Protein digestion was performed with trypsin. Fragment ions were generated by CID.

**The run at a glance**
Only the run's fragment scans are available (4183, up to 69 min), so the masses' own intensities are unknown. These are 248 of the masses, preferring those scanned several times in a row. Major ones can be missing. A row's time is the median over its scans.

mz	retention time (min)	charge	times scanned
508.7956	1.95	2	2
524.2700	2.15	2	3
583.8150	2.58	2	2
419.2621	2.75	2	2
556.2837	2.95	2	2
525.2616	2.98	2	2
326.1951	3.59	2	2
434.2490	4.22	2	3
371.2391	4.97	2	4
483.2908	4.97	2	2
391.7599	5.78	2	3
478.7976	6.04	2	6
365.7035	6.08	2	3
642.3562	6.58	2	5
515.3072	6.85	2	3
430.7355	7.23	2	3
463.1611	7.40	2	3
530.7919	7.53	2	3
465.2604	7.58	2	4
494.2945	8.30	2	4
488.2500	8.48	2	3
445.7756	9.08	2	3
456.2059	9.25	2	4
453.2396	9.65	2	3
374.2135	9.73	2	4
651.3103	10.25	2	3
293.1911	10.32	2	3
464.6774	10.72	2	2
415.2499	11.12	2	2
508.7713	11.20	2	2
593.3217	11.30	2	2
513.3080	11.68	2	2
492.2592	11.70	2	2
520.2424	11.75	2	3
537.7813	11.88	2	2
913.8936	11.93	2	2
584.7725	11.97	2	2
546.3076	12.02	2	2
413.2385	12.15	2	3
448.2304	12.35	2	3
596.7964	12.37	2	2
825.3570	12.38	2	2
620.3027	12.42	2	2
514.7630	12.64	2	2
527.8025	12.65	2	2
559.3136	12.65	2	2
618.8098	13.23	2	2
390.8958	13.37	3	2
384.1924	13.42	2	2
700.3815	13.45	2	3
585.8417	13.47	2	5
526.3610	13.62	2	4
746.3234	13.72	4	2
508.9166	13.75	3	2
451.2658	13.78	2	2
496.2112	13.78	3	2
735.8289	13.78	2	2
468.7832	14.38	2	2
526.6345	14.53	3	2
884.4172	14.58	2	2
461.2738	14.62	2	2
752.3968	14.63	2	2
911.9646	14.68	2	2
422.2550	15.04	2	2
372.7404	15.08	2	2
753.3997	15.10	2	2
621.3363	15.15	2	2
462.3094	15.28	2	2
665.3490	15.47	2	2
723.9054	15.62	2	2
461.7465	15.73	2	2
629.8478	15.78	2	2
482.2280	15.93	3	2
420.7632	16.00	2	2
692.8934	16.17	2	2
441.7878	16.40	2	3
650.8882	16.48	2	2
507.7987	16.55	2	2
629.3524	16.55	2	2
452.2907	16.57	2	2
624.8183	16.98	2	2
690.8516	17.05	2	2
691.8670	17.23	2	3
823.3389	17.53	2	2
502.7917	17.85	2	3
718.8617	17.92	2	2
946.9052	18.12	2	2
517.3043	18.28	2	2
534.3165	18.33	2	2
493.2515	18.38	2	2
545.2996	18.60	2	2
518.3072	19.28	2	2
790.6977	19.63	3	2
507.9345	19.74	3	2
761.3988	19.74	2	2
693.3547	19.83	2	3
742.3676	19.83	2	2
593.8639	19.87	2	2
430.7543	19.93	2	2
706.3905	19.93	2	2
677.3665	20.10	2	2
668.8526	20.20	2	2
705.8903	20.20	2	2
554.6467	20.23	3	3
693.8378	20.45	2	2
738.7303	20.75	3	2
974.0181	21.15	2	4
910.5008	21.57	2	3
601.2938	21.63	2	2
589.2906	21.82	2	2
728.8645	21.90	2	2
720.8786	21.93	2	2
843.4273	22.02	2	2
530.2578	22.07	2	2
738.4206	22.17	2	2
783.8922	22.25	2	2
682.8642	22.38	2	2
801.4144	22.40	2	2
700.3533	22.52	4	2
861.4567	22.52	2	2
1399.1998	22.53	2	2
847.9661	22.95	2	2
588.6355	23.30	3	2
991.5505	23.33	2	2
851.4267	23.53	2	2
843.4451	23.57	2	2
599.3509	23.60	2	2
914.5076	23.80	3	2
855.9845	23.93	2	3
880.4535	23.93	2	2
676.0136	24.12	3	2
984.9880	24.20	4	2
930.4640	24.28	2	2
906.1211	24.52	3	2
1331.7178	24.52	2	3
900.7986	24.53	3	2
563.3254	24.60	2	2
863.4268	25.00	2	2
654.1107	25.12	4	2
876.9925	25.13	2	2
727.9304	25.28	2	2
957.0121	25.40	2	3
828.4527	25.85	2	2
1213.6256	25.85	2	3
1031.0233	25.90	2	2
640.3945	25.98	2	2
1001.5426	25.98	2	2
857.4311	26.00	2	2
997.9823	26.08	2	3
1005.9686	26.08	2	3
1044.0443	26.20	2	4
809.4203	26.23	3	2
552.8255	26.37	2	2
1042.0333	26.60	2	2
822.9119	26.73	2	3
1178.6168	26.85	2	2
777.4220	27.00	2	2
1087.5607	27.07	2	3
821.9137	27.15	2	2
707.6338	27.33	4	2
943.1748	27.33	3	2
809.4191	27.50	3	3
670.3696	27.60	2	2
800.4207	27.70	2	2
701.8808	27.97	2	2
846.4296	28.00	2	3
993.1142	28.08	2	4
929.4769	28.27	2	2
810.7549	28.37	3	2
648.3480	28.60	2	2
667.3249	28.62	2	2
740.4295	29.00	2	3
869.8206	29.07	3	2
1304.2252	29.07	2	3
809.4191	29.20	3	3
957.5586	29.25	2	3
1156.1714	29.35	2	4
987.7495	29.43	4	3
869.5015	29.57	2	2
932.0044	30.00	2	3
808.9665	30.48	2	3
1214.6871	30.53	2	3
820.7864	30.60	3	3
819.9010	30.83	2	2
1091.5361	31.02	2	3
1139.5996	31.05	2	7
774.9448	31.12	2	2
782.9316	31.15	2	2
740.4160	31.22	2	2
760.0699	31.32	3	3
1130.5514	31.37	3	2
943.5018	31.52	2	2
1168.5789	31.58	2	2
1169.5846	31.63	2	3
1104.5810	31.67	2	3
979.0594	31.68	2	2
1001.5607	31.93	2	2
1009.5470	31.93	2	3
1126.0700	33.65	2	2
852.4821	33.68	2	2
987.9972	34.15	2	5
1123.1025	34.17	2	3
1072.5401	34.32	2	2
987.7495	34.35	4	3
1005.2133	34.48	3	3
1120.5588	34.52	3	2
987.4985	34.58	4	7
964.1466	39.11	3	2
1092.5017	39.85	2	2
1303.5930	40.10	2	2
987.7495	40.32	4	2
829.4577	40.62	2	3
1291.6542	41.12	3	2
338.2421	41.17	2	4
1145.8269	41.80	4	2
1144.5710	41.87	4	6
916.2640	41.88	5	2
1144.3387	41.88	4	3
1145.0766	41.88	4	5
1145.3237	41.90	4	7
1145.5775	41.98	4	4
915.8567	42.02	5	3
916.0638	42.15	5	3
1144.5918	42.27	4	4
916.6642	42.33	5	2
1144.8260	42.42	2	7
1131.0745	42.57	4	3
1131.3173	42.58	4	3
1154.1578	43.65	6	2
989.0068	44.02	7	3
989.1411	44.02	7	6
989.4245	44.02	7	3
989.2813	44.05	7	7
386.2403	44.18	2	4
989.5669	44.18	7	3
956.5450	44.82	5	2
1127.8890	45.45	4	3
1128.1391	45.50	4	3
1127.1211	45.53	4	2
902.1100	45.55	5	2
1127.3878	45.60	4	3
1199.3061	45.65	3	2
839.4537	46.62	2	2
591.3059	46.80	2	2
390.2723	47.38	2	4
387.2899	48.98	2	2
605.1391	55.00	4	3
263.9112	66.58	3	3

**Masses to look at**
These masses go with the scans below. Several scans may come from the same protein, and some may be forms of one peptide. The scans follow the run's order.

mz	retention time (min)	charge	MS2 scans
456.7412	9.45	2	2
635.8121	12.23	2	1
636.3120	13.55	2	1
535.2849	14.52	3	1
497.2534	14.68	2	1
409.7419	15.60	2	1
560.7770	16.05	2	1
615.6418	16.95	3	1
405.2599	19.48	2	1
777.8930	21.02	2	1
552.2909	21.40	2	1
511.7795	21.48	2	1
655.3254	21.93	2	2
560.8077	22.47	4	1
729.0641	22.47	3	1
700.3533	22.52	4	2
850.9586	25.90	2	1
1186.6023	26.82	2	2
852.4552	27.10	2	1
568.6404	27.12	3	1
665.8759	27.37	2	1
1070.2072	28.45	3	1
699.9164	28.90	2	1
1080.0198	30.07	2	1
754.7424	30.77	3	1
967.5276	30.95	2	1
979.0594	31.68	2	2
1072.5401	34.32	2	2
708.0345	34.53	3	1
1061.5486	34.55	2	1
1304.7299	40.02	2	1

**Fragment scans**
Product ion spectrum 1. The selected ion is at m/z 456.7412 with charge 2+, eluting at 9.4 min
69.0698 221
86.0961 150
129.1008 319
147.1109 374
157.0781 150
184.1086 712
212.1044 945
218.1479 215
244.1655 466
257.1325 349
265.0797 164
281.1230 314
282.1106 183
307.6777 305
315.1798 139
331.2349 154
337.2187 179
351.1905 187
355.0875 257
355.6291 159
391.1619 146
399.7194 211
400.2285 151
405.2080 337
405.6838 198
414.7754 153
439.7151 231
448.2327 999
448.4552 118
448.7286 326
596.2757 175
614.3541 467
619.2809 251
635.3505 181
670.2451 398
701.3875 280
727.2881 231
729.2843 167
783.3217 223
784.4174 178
Fragment assignments:
147.1109 → y1 +K
218.1479 → y2 +A
331.2349 → y3 +L
614.3541 → y6 +PAD
307.6777 → y6^2
701.3875 → y7 +S
351.1905 → y7^2
399.7194 → y8^2 +P
212.1044 → b2 +NP
129.1008 → y1-18
281.1230 → b3-18
282.1106 → b3-17
184.1086 → a2
448.2327 → p-17^2
86.0961 → Imm-L/I
Suggested sequence: NPSPADLAK
ID confidence: 99%

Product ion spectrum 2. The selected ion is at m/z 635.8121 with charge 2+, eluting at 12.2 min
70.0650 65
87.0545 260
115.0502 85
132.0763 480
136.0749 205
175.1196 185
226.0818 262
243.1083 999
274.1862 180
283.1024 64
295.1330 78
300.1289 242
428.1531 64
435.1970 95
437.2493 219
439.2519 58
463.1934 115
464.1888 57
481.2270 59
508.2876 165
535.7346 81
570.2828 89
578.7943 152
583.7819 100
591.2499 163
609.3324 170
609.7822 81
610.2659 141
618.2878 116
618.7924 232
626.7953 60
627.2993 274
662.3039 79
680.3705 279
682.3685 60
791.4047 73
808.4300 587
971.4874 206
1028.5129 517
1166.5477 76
Fragment assignments:
175.1196 → y1 +R
274.1862 → y2 +V
437.2493 → y3 +Y
508.2876 → y4 +A
609.3324 → y5 +T
680.3705 → y6 +A
808.4300 → y7 +Q
971.4874 → y8 +Y
1028.5129 → y9 +G
578.7943 → y10^2 +Q
243.1083 → b2 +NQ
300.1289 → b3 +G
463.1934 → b4 +Y
591.2499 → b5 +Q
791.4047 → y7-17
226.0818 → b2-17
283.1024 → b3-17
87.0545 → a1
435.1970 → a4
627.2993 → p-17^2
136.0749 → Imm-Y
Suggested sequence: NQGYQATAYVR
ID confidence: 99%

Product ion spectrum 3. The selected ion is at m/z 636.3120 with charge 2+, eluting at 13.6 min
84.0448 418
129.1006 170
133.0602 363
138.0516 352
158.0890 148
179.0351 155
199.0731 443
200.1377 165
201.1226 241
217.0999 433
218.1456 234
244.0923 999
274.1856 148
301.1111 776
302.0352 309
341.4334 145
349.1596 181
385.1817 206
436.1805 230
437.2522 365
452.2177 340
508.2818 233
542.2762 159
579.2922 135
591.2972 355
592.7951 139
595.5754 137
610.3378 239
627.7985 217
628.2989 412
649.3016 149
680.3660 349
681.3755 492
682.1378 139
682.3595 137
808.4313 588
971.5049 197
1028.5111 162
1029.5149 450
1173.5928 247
Fragment assignments:
274.1856 → y2 +VR
437.2522 → y3 +Y
508.2818 → y4 +A
680.3660 → y6 +AT
808.4313 → y7 +Q
971.5049 → y8 +Y
1028.5111 → y9 +G
579.2922 → y10^2 +Q[+0.9840]
244.0923 → b2 +NQ[+0.9840]
301.1111 → b3 +G
627.7985 → p-17^2
84.0448 → Imm-Q-17
Suggested sequence: NQ[+0.9840]GYQATAYVR
ID confidence: 50%
Not ruled out: N[+0.9840]QGYQATAYVR, probability 40%

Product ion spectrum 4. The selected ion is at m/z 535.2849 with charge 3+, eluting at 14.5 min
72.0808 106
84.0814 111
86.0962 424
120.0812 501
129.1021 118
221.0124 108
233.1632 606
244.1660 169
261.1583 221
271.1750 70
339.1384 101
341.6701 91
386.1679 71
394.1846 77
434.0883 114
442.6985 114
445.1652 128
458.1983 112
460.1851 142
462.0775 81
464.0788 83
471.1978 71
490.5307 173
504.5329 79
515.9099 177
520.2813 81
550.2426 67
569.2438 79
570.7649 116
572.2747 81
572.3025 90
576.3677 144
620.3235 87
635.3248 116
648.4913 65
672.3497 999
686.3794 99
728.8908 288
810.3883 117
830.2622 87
Fragment assignments:
576.3677 → y5
672.3497 → y13^2
728.8908 → y14^2 +L
261.1583 → b2 +FL
458.1983 → b9^2
129.1021 → y1-18
635.3248 → y12-17^2
233.1632 → a2
339.1384 → GGSH internal
84.0814 → Imm-K-17
86.0962 → Imm-L/I
120.0812 → Imm-F
Suggested sequence: FLGGSHDNSISLTKK
ID confidence: 90%

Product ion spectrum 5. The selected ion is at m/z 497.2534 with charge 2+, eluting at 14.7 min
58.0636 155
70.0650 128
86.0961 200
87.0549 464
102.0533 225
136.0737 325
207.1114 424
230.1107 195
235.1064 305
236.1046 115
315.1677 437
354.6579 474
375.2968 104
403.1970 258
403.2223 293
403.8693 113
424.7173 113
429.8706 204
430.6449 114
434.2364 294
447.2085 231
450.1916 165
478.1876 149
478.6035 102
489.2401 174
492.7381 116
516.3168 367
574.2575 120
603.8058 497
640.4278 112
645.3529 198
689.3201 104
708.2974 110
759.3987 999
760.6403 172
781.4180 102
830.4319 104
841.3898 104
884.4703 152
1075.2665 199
Fragment assignments:
403.2223 → y3 +LDR
516.3168 → y4 +L
645.3529 → y5 +E
759.3987 → y6 +N
830.4319 → y7 +A
235.1064 → b2 +YA
478.1876 → b4 +NE
574.2575 → b5-17
207.1114 → a2
86.0961 → Imm-L/I
87.0549 → Imm-N
102.0533 → Imm-E
136.0737 → Imm-Y
Suggested sequence: YANELLDR
ID confidence: 99%

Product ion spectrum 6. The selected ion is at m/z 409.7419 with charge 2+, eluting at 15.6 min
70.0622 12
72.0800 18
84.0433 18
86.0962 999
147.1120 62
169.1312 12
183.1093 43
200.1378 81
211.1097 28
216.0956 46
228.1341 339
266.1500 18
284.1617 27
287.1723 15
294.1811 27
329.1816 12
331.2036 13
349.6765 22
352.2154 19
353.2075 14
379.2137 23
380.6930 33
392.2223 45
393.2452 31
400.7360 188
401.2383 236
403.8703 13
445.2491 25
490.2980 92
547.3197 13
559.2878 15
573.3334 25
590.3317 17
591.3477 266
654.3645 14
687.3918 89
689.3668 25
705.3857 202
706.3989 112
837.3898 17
Fragment assignments:
147.1120 → y1 +K
294.1811 → y2 +F
393.2452 → y3 +V
490.2980 → y4 +P
591.3477 → y5 +T
705.3857 → y6 +N
228.1341 → b2 +IN
329.1816 → b3 +T
573.3334 → y5-18
287.1723 → y5-18^2
687.3918 → y6-18
211.1097 → b2-17
654.3645 → b6-18
200.1378 → a2
400.7360 → p-18^2
216.0956 → NT internal
70.0622 → Imm-P
72.0800 → Imm-V
86.0962 → Imm-L/I
Suggested sequence: INTPVFK
ID confidence: 99%

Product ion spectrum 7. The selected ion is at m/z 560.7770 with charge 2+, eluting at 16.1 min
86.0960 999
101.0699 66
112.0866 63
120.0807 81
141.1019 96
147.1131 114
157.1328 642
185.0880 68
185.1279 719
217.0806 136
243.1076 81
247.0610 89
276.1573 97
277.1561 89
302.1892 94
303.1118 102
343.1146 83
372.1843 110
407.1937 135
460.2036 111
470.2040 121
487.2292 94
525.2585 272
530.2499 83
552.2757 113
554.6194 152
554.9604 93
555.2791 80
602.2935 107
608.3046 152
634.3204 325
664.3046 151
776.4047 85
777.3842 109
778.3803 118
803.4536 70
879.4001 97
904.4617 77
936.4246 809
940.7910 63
Fragment assignments:
147.1131 → y1 +K
276.1573 → y2 +E
407.1937 → y3 +M
634.3204 → y6 +GAV
879.4001 → y8 +NM
936.4246 → y9 +G
525.2585 → y10^2 +I
185.1279 → b2 +AI
487.2292 → b5 +GNM
460.2036 → y9-17^2
470.2040 → b5-17
157.1328 → a2
303.1118 → GNM internal
86.0960 → Imm-L/I
Suggested sequence: AIGNMGAVMEK
ID confidence: 99%

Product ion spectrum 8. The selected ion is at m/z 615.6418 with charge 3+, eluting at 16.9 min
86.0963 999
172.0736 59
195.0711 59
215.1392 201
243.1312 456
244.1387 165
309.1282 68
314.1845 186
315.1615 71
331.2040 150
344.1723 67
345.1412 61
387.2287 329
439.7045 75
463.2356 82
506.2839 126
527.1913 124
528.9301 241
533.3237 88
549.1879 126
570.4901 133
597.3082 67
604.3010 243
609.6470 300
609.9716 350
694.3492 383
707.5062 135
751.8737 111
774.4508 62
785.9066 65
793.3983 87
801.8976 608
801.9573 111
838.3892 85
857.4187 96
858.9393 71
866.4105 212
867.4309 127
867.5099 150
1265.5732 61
Fragment assignments:
331.2040 → y3 +VGR
387.2287 → y7^2
694.3492 → y12^2
801.8976 → y14^2 +TN
866.4105 → y15^2 +E
243.1312 → b2 +IE
344.1723 → b3 +T
314.1845 → y3-17
793.3983 → y14-17^2
857.4187 → y15-18^2
215.1392 → a2
609.6470 → p-18^3
609.9716 → p-17^3
86.0963 → Imm-L/I
Suggested sequence: IETNPCREETEIVVGR
ID confidence: 75%

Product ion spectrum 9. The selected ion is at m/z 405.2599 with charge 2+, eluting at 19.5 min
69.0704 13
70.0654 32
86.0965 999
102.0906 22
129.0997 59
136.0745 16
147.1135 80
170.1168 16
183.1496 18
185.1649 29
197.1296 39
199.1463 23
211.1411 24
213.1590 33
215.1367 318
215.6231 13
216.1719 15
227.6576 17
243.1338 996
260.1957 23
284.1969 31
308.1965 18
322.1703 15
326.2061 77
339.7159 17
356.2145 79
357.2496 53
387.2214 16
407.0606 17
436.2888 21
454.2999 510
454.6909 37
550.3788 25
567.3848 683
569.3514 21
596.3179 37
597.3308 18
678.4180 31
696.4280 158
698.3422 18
Fragment assignments:
147.1135 → y1 +K
260.1957 → y2 +L
357.2496 → y3 +P
454.2999 → y4 +P
227.6576 → y4^2
567.3848 → y5 +I
284.1969 → y5^2
696.4280 → y6 +E
243.1338 → b2 +IE
356.2145 → b3 +I
436.2888 → y4-18
678.4180 → y6-18
339.7159 → y6-18^2
215.1367 → a2
308.1965 → IPP internal
70.0654 → Imm-P
86.0965 → Imm-L/I
Suggested sequence: IEIPPLK
ID confidence: 99%

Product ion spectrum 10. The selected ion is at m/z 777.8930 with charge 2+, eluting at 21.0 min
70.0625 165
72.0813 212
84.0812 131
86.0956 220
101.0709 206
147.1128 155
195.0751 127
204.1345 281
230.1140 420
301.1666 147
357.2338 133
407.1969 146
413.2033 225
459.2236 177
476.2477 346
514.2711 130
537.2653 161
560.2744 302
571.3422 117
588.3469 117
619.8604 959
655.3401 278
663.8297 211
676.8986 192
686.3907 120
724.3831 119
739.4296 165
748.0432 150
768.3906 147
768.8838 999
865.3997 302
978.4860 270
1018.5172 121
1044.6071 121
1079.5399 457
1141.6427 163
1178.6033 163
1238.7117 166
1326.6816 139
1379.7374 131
Fragment assignments:
147.1128 → y1 +K
204.1345 → y2 +G
537.2653 → y5 +DFA
865.3997 → y8 +QEA
978.4860 → y9 +L
1079.5399 → y10 +T
1178.6033 → y11 +V
230.1140 → b2 +QT
476.2477 → b4 +FV
1018.5172 → b9
459.2236 → b4-17
560.2744 → b5-17
101.0709 → a1
768.8838 → p-18^2
72.0813 → Imm-V
84.0812 → Imm-K-17
86.0956 → Imm-L/I
Suggested sequence: QTFVTLQEADFAGK
ID confidence: 99%

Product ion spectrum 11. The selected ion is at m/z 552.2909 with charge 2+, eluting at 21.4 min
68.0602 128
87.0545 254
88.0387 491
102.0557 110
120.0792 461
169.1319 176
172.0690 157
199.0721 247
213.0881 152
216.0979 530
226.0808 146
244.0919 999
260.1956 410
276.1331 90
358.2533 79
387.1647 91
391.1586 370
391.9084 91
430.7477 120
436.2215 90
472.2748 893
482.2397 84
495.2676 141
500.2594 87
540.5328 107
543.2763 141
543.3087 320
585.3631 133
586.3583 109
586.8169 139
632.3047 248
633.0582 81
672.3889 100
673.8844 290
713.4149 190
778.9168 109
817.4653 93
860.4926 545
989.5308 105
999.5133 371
Fragment assignments:
260.1956 → y2 +LK
472.2748 → y4 +PD
585.3631 → y5 +I
713.4149 → y6 +Q
860.4926 → y7 +F
430.7477 → y7^2
989.5308 → y8 +E
495.2676 → y8^2
244.0919 → b2 +NE
391.1586 → b3 +F
632.3047 → b5 +QI
226.0808 → b2-18
87.0545 → a1
216.0979 → a2
543.2763 → p-18^2
213.0881 → PD internal
276.1331 → FQ internal
88.0387 → Imm-D
102.0557 → Imm-E
120.0792 → Imm-F
Suggested sequence: NEFQIPDLK
ID confidence: 99%

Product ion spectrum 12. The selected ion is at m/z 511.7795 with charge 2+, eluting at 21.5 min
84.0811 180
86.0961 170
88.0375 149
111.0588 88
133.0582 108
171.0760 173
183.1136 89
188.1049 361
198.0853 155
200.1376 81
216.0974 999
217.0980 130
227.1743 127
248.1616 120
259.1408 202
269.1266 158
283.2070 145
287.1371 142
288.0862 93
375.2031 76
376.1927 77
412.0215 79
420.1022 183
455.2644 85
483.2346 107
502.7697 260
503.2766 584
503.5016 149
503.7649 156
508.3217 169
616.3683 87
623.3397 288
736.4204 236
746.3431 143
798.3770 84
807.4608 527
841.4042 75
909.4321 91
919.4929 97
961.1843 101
Fragment assignments:
248.1616 → y2 +TK
508.3217 → y4 +FL
623.3397 → y5 +D
736.4204 → y6 +L
807.4608 → y7 +A
216.0974 → b2 +NT
287.1371 → b3 +A
198.0853 → b2-18
269.1266 → b3-18
188.1049 → a2
259.1408 → a3
502.7697 → p-18^2
84.0811 → Imm-K-17
86.0961 → Imm-L/I
217.0980 → b2 M+1
Suggested sequence: NTALDFLTK
ID confidence: 99%

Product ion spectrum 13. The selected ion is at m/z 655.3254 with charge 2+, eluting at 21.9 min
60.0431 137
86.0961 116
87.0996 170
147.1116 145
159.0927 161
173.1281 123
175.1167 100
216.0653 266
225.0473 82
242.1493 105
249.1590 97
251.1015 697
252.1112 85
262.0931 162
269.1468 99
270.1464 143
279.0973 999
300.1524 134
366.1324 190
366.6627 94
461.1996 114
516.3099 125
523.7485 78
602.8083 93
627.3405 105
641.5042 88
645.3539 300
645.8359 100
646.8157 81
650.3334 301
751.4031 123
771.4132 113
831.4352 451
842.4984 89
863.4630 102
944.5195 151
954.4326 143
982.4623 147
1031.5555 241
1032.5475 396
Fragment assignments:
147.1116 → y1 +K
516.3099 → y5
645.3539 → y6 +E
831.4352 → y7 +W
944.5195 → y8 +L
1031.5555 → y9 +S
279.0973 → b2 +DY
366.1324 → b3 +S
627.3405 → y6-18
461.1996 → b4-18
251.1015 → a2
646.8157 → p-17^2
242.1493 → AGL internal
60.0431 → Imm-S
86.0961 → Imm-L/I
159.0927 → Imm-W
Suggested sequence: DYSLWEQAGLK
ID confidence: 99%

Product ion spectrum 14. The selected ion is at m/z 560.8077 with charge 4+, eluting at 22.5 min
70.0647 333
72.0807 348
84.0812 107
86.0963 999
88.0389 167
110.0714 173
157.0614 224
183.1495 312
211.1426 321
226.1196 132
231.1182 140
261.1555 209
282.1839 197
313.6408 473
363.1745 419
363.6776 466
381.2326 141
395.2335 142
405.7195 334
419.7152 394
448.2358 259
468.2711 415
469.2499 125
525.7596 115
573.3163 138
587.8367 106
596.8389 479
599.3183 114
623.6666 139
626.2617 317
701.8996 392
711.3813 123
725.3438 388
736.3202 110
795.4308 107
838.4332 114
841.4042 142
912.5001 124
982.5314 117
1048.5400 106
Fragment assignments:
261.1555 → y2 +NK
711.3813 → y6
405.7195 → y7^2 +V
982.5314 → y9 +AT
596.8389 → y11^2 +PL
701.8996 → y13^2 +PL
468.2711 → y13^3
626.2617 → b5
313.6408 → b5^2
725.3438 → b6 +V
363.1745 → b6^2
838.4332 → b7 +I
419.7152 → b7^2
1048.5400 → b9 +PL
573.3163 → b10^2 +P
599.3183 → b16^3
587.8367 → y11-18^2
226.1196 → b2-17
183.1495 → IP-28 internal
211.1426 → IP internal
70.0647 → Imm-P
72.0807 → Imm-V
84.0812 → Imm-K-17
86.0963 → Imm-L/I
88.0389 → Imm-D
110.0714 → Imm-H
Suggested sequence: NKDMHVIPLPLATVHEALNK
ID confidence: 99%

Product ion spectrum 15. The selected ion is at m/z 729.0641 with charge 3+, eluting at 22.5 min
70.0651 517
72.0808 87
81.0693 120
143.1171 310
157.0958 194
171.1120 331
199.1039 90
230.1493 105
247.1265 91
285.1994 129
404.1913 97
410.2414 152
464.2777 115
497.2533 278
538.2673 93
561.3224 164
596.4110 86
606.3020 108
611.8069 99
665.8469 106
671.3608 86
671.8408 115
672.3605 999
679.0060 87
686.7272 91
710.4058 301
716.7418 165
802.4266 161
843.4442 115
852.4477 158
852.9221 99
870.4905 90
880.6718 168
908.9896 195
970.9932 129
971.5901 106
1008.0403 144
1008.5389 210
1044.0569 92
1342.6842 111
Fragment assignments:
1342.6842 → y12
671.8408 → y12^2
852.4477 → y15^2 +TLF
908.9896 → y16^2 +I
1008.0403 → y18^2 +PT
672.3605 → y18^3
171.1120 → b2 +VA
230.1493 → y2-18
843.4442 → y15-18^2
143.1171 → a2
410.2414 → PPSK internal
70.0651 → Imm-P
72.0808 → Imm-V
1008.5389 → y18^2 M+1
Suggested sequence: VAPTITLFPPSKEELNEATK
ID confidence: 60%

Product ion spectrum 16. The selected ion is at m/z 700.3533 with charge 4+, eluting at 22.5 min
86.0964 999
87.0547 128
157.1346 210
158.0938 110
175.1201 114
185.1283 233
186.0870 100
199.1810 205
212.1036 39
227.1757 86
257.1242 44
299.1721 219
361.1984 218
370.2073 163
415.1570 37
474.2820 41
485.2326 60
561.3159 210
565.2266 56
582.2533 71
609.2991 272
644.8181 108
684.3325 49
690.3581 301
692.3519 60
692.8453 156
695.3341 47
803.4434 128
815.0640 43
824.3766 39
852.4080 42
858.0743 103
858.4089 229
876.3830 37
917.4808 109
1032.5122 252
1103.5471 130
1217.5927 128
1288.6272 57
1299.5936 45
Fragment assignments: none made
Suggested sequence: no confident match

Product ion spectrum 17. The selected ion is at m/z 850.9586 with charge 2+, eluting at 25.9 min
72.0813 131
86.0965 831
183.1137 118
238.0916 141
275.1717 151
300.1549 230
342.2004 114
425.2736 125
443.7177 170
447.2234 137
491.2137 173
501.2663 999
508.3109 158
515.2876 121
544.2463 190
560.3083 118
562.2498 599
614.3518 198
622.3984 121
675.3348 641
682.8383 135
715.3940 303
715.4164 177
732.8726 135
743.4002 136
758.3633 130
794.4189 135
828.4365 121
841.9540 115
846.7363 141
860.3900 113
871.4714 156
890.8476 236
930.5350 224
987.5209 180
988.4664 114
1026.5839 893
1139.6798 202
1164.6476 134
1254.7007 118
Fragment assignments:
275.1717 → y2 +QK
501.2663 → y4 +PE
614.3518 → y5 +I
715.3940 → y6 +T
1026.5839 → y9 +PTI
1139.6798 → y10 +L
1254.7007 → y11 +D
794.4189 → y14^2 +ADF
300.1549 → b3 +IAD
447.2234 → b4 +F
562.2498 → b5 +D
675.3348 → b6 +L
544.2463 → b5-18
841.9540 → p-18^2
425.2736 → LPTI internal
491.2137 → DFDL internal
86.0965 → Imm-L/I
Suggested sequence: IADFDLPTITIPEQK
ID confidence: 99%

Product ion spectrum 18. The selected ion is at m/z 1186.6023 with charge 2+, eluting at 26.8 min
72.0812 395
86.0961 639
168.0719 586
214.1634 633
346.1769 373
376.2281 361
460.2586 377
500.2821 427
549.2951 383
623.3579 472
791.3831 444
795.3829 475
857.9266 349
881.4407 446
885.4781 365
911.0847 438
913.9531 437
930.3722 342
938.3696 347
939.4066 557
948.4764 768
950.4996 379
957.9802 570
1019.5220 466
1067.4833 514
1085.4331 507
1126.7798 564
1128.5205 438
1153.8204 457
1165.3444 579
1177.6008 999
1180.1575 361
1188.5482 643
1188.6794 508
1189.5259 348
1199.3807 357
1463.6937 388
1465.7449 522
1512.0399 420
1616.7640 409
Fragment assignments:
791.3831 → b15-18^2
1177.6008 → p-18^2
72.0812 → Imm-V
86.0961 → Imm-L/I
Suggested sequence: SFVASHIANILDSDEVGIEDLK
ID confidence: 45%

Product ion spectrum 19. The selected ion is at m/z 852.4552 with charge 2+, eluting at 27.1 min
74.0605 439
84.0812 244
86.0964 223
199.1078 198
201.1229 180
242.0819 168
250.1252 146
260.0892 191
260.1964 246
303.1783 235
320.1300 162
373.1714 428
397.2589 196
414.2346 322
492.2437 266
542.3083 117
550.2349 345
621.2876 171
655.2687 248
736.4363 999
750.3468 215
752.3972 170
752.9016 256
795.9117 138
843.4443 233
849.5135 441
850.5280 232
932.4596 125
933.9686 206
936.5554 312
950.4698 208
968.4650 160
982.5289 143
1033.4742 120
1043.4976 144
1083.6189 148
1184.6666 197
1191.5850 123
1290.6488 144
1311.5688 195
Fragment assignments:
260.1964 → y2 +LK
397.2589 → y3 +H
736.4363 → y6 +PEL
849.5135 → y7 +I
936.5554 → y8 +S
1083.6189 → y9 +F
542.3083 → y9^2
1184.6666 → y10 +T
752.3972 → y13^2 +DGF
795.9117 → y14^2 +S
201.1229 → b2 +LS
373.1714 → b4 +DG
621.2876 → b6 +FT
968.4650 → b9 +FSI
750.3468 → b7-18
950.4698 → b9-18
843.4443 → p-18^2
260.0892 → SDG internal
74.0605 → Imm-T
84.0812 → Imm-K-17
86.0964 → Imm-L/I
752.9016 → y13^2 M+1
Suggested sequence: LSDGFTFSIPELHLK
ID confidence: 99%

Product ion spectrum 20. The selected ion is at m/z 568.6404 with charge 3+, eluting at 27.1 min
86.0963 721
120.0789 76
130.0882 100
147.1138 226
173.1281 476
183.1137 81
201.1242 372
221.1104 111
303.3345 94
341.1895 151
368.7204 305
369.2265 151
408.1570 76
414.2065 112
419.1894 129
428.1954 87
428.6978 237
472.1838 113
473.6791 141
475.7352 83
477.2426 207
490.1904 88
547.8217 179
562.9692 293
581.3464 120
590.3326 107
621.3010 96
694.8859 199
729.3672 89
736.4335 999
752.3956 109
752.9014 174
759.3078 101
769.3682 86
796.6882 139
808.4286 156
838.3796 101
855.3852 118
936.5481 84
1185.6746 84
The same neutral mass as scan 19, at another charge and at about the same time. Shared peaks include scan 19's b2, y6, y8 and y13^2.
Fragment assignments:
147.1138 → y1 +K
736.4335 → y6
368.7204 → y6^2
936.5481 → y8 +SI
694.8859 → y12^2
752.3956 → y13^2 +D
201.1242 → b2 +LS
855.3852 → b8
130.0882 → y1-17
183.1137 → b2-18
173.1281 → a2
562.9692 → p-17^3
477.2426 → PELH internal
590.3326 → PELHL internal
86.0963 → Imm-L/I
120.0789 → Imm-F
752.9014 → y13^2 M+1
Suggested sequence: LSDGFTFSIPELHLK
ID confidence: 90%

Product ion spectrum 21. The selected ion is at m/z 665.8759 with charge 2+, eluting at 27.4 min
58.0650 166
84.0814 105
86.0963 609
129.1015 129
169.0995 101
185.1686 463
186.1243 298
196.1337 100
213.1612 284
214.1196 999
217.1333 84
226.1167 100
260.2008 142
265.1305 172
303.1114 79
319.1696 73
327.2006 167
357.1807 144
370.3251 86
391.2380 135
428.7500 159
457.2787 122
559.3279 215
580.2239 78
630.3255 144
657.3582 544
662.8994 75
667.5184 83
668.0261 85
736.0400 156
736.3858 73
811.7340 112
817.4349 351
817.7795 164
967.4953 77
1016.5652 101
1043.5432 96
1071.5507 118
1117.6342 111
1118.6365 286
Fragment assignments:
260.2008 → y2 +LK
391.2380 → y3 +M
1117.6342 → y9
559.3279 → y9^2
214.1196 → b2 +NV
327.2006 → b3 +L
1071.5507 → b9
129.1015 → y1-18
186.1243 → a2
657.3582 → p-17^2
213.1612 → VL internal
357.1807 → LDQ internal
84.0814 → Imm-K-17
86.0963 → Imm-L/I
Suggested sequence: NVLDQIKEMLK
ID confidence: 90%

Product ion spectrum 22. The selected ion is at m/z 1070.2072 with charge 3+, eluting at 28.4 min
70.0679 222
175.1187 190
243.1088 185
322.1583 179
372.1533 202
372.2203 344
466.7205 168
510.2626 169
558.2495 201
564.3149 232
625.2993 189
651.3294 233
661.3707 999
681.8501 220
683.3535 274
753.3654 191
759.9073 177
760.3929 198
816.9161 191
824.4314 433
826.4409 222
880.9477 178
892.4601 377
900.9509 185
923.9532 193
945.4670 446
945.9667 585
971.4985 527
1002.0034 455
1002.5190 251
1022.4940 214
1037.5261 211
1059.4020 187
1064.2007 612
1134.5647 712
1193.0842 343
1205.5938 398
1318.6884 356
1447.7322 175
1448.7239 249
Fragment assignments:
175.1187 → y1 +R
564.3149 → y4 +ELF
661.3707 → y5 +P
824.4314 → y6 +Y
971.4985 → y7 +F
1134.5647 → y8 +Y
1205.5938 → y9 +A
1318.6884 → y10 +L
1447.7322 → y11 +E
892.4601 → b8
625.2993 → b11^2 +EPM
681.8501 → b12^2 +I
816.9161 → b15^2 +GVN
880.9477 → b16^2 +Q
945.4670 → b17^2 +E
1002.0034 → b18^2 +L
1037.5261 → b19^2 +A
651.3294 → y10-17^2
1064.2007 → p-17^3
243.1088 → NQ internal
372.1533 → NQE internal
70.0679 → Imm-P
945.9667 → b17^2 M+1
1448.7239 → y11 M+1
Suggested sequence: EGIHAQQKEPMIGVNQELAYFYPELFR isolated at M+1
ID confidence: 90%

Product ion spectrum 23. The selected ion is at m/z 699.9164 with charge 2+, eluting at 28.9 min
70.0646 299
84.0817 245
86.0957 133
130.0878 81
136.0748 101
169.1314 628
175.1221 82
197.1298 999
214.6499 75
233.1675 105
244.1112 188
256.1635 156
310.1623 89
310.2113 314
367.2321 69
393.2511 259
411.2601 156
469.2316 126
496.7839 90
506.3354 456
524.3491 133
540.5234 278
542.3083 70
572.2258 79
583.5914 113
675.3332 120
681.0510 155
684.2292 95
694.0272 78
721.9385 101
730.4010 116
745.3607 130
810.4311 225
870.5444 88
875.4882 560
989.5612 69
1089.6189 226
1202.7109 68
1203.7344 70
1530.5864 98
Fragment assignments:
875.4882 → y7
1089.6189 → y9 +TI
1202.7109 → y10 +I
197.1298 → b2 +PV
310.2113 → b3 +I
411.2601 → b4 +T
524.3491 → b5 +I
130.0878 → y1-17
393.2511 → b4-18
506.3354 → b5-18
169.1314 → a2
469.2316 → IPEE internal
70.0646 → Imm-P
84.0817 → Imm-K-17
86.0957 → Imm-L/I
Suggested sequence: PVITIPEELFLK
ID confidence: 80%

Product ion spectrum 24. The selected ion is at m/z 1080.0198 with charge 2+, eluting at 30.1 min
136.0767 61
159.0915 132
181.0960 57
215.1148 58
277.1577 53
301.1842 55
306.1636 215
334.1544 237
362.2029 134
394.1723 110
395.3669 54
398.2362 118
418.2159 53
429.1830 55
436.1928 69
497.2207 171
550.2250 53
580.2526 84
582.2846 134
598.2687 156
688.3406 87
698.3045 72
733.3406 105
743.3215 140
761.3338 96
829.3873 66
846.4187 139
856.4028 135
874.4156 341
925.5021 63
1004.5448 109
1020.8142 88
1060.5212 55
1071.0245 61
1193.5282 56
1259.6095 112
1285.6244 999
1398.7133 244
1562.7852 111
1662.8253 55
Fragment assignments:
362.2029 → y3 +SQK
582.2846 → y5 +GY
1060.5212 → y9
1285.6244 → y12 +PGA
1398.7133 → y13 +L
1662.8253 → y15 +TY
334.1544 → b2 +WF
497.2207 → b3 +Y
598.2687 → b4 +T
761.3338 → b5 +Y
874.4156 → b6 +L
580.2526 → b4-18
743.3215 → b5-18
856.4028 → b6-18
306.1636 → a2
733.3406 → a5
846.4187 → a6
1071.0245 → p-18^2
277.1577 → YL internal
136.0767 → Imm-Y
159.0915 → Imm-W
Suggested sequence: WFYTYLPGAAYMLGYSQK
ID confidence: 90%

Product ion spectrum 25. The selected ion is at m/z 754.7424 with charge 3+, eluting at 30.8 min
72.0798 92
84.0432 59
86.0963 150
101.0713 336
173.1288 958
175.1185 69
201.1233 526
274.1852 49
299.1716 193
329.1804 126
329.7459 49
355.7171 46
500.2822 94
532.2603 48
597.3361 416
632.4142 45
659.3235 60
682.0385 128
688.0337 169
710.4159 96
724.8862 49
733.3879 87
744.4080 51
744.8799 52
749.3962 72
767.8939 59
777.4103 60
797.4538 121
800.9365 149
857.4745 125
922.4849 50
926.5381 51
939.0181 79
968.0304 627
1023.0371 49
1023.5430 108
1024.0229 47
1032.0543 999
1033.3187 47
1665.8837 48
Fragment assignments:
175.1185 → y1 +R
274.1852 → y2 +V
500.2822 → y4 +PE
597.3361 → y5 +P
299.1716 → y5^2
710.4159 → y6 +L
355.7171 → y6^2
797.4538 → y7 +S
744.4080 → y13^2
800.9365 → y14^2 +I
857.4745 → y15^2 +L
939.0181 → y16^2 +Y
688.0337 → y18^3 +QG
201.1233 → b2 +TV
329.1804 → b3 +Q
1665.8837 → b15
1023.0371 → y18-17^2
173.1288 → a2
72.0798 → Imm-V
84.0432 → Imm-E-18
86.0963 → Imm-L/I
101.0713 → Imm-Q
1023.5430 → y18-17^2 M+1
Suggested sequence: TVQGYLIQILADQSLPPEVR + a sodium ion in place of a proton (+21.982 Da) (site open)
ID confidence: 90%

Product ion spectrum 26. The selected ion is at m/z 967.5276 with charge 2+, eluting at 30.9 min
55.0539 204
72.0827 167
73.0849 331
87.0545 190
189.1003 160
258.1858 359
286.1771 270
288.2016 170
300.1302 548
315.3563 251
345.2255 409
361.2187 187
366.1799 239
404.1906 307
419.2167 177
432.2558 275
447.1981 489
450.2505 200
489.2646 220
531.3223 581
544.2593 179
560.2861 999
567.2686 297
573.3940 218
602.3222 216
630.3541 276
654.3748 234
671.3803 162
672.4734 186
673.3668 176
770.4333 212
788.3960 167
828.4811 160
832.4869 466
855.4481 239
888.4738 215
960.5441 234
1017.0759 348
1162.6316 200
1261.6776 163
Fragment assignments:
288.2016 → y2 +IR
345.2255 → y3 +G
432.2558 → y4 +S
531.3223 → y5 +V
832.4869 → y8 +TTV
960.5441 → y9 +Q
1261.6776 → y12 +DVS
300.1302 → b3 +[+43.0058]-AGQ
447.1981 → b4 +F
560.2861 → b5 +L
673.3668 → b6 +L
788.3960 → b7 +D
87.0545 → a1
286.1771 → VVS internal
72.0827 → Imm-V
Suggested sequence: [+43.0058]-AGQFLLDVSQTTVVSGIR
ID confidence: 90%

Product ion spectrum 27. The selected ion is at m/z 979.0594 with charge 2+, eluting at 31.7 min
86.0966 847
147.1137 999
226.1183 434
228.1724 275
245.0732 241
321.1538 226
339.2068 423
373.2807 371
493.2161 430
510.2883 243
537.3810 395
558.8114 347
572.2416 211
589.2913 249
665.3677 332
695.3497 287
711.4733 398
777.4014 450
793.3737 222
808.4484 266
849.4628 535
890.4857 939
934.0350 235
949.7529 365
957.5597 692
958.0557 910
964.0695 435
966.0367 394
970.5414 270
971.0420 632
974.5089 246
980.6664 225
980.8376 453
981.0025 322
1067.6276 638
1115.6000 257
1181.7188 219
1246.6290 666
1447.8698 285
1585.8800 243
Fragment assignments:
147.1137 → y1 +K
373.2807 → y3 +LI
711.4733 → y6 +PLQ
1067.6276 → y9 +PQM
1447.8698 → y13
777.4014 → b6
890.4857 → b7 +L
1115.6000 → b9 +PQ
1246.6290 → b10 +M
849.4628 → b14^2
493.2161 → b3-17
589.2913 → b4-18
970.5414 → p-17^2
226.1183 → PQ internal
695.3497 → PQMPLQ internal
86.0966 → Imm-L/I
Suggested sequence: [+43.0058]-YRFPAVLPQMPLQLIK
ID confidence: 80%

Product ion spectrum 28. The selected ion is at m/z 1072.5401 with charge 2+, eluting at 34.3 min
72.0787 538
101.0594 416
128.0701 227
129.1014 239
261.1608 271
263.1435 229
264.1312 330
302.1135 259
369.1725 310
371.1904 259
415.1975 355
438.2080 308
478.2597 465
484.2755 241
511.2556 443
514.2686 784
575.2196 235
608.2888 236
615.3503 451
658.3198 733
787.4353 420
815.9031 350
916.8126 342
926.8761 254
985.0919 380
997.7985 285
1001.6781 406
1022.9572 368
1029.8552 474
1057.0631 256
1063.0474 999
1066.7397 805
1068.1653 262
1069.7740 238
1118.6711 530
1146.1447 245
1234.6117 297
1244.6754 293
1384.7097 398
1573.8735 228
Fragment assignments:
261.1608 → y2 +NK
1234.6117 → y11
815.9031 → y15^2
302.1135 → b2 +DW
415.1975 → b3 +L
514.2686 → b4 +V
129.1014 → y1-18
72.0787 → Imm-V
Suggested sequence: DWLVIPDAAAAYIYEAVNK with a sodium ion in place of a proton (+21.982 Da) (unlocalised)
ID confidence: 40%

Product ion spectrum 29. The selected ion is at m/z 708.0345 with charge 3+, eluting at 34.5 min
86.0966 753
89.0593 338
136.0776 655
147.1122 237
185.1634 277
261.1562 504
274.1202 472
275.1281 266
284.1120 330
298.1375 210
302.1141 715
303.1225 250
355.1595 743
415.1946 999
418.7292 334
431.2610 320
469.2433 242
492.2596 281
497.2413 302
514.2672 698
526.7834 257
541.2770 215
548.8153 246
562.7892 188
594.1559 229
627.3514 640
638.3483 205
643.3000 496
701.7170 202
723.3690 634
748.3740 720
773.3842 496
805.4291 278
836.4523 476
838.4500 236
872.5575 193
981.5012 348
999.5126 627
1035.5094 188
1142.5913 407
Fragment assignments:
147.1122 → y1 +K
261.1562 → y2 +N
431.2610 → y4 +AV
723.3690 → y6 +YE
836.4523 → y7 +I
418.7292 → y7^2
999.5126 → y8 +Y
748.3740 → y14^2
302.1141 → b2 +DW
415.1946 → b3 +L
514.2672 → b4 +V
627.3514 → b5 +I
981.5012 → b9
562.7892 → y10-17^2
274.1202 → a2
355.1595 → PDAA internal
86.0966 → Imm-L/I
136.0776 → Imm-Y
Suggested sequence: DWLVIPDAAAAYIYEAVNK
ID confidence: 99%

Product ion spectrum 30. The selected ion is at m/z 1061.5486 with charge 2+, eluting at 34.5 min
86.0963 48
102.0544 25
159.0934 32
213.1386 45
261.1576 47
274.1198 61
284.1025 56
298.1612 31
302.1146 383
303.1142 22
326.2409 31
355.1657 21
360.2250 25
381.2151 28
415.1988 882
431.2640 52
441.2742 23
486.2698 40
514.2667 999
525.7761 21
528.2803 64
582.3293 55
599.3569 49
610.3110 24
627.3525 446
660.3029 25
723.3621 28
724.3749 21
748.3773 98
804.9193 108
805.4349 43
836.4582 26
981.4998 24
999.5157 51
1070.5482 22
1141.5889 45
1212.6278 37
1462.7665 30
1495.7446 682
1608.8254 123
The same neutral mass as scan 29, at another charge and at about the same time. Shared peaks include that scan's b5, b9, y2, y4, y6, y7, y8 and y14^2.
Fragment assignments:
261.1576 → y2 +NK
360.2250 → y3 +V
431.2640 → y4 +A
723.3621 → y6 +YE
836.4582 → y7 +I
999.5157 → y8 +Y
1070.5482 → y9 +A
1141.5889 → y10 +A
1212.6278 → y11 +A
1495.7446 → y14 +PDA
748.3773 → y14^2
1608.8254 → y15 +I
804.9193 → y15^2
302.1146 → b2 +DW
415.1988 → b3 +L
514.2667 → b4 +V
627.3525 → b5 +I
981.4998 → b9
284.1025 → b2-18
274.1198 → a2
486.2698 → a4
599.3569 → a5
86.0963 → Imm-L/I
102.0544 → Imm-E
159.0934 → Imm-W
Suggested sequence: DWLVIPDAAAAYIYEAVNK
ID confidence: 99%

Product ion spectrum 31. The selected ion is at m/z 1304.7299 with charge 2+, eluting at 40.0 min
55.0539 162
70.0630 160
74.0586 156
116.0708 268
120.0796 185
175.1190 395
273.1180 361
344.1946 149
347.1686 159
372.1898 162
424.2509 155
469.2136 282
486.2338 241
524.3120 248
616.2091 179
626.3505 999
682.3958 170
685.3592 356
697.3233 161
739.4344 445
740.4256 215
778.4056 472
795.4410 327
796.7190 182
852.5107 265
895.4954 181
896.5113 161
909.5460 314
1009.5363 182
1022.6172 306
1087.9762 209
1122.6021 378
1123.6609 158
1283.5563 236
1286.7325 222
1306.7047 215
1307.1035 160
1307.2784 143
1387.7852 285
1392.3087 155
Fragment assignments:
626.3505 → y6
739.4344 → y7 +L
852.5107 → y8 +L
909.5460 → y9 +G
1022.6172 → y10 +L
1123.6609 → y11 +T
1286.7325 → y12 +Y
1387.7852 → y13 +T
273.1180 → b3 +TGN
372.1898 → b4 +V
486.2338 → b5 +N
795.4410 → b8 +PLV
1009.5363 → b10 +VD
1122.6021 → b11 +L
424.2509 → y4-18
778.4056 → b8-17
74.0586 → a1
344.1946 → a4
70.0630 → Imm-P
Suggested sequence: TGNVNPLVVDLVTYTLGLLPSPTPK
ID confidence: 99%

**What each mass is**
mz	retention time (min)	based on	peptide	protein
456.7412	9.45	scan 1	NPSPADLAK	-
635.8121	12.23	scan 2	NQGYQATAYVR	-
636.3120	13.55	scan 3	NQ[+0.9840]GYQATAYVR (site uncertain)	-
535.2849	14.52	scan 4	FLGGSHDNSISLTKK	-
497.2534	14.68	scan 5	YANELLDR	-
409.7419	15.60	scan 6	INTPVFK	-
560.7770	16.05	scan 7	AIGNMGAVMEK	-
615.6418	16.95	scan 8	IETNPCREETEIVVGR (uncertain)	-
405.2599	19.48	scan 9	IEIPPLK	-
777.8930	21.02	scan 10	QTFVTLQEADFAGK	-
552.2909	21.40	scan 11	NEFQIPDLK	-
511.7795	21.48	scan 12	NTALDFLTK	-
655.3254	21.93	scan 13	DYSLWEQAGLK	-
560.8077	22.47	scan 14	NKDMHVIPLPLATVHEALNK	-
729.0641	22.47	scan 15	VAPTITLFPPSKEELNEATK (uncertain)	-
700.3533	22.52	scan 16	unknown	-
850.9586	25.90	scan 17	IADFDLPTITIPEQK	-
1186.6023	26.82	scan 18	SFVASHIANILDSDEVGIEDLK (only a guess)	-
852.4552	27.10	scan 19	LSDGFTFSIPELHLK	-
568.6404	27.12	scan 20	LSDGFTFSIPELHLK	-
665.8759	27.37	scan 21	NVLDQIKEMLK	-
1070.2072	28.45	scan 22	EGIHAQQKEPMIGVNQELAYFYPELFR isolated at M+1	CSN1S1 of Bos taurus, a contaminant
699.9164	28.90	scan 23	PVITIPEELFLK (uncertain)	-
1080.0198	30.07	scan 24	WFYTYLPGAAYMLGYSQK	-
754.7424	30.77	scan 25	TVQGYLIQILADQSLPPEVR, carrying a sodium ion in place of a proton (+21.982 Da) at an undetermined site	-
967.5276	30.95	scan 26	[+43.0058]-AGQFLLDVSQTTVVSGIR	-
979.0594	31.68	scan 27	[+43.0058]-YRFPAVLPQMPLQLIK (uncertain)	-
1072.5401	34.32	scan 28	DWLVIPDAAAAYIYEAVNK + a sodium ion in place of a proton (+21.982 Da) (site open) (only a guess)	-
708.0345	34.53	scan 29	DWLVIPDAAAAYIYEAVNK	-
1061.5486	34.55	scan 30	DWLVIPDAAAAYIYEAVNK	-
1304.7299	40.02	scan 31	TGNVNPLVVDLVTYTLGLLPSPTPK	-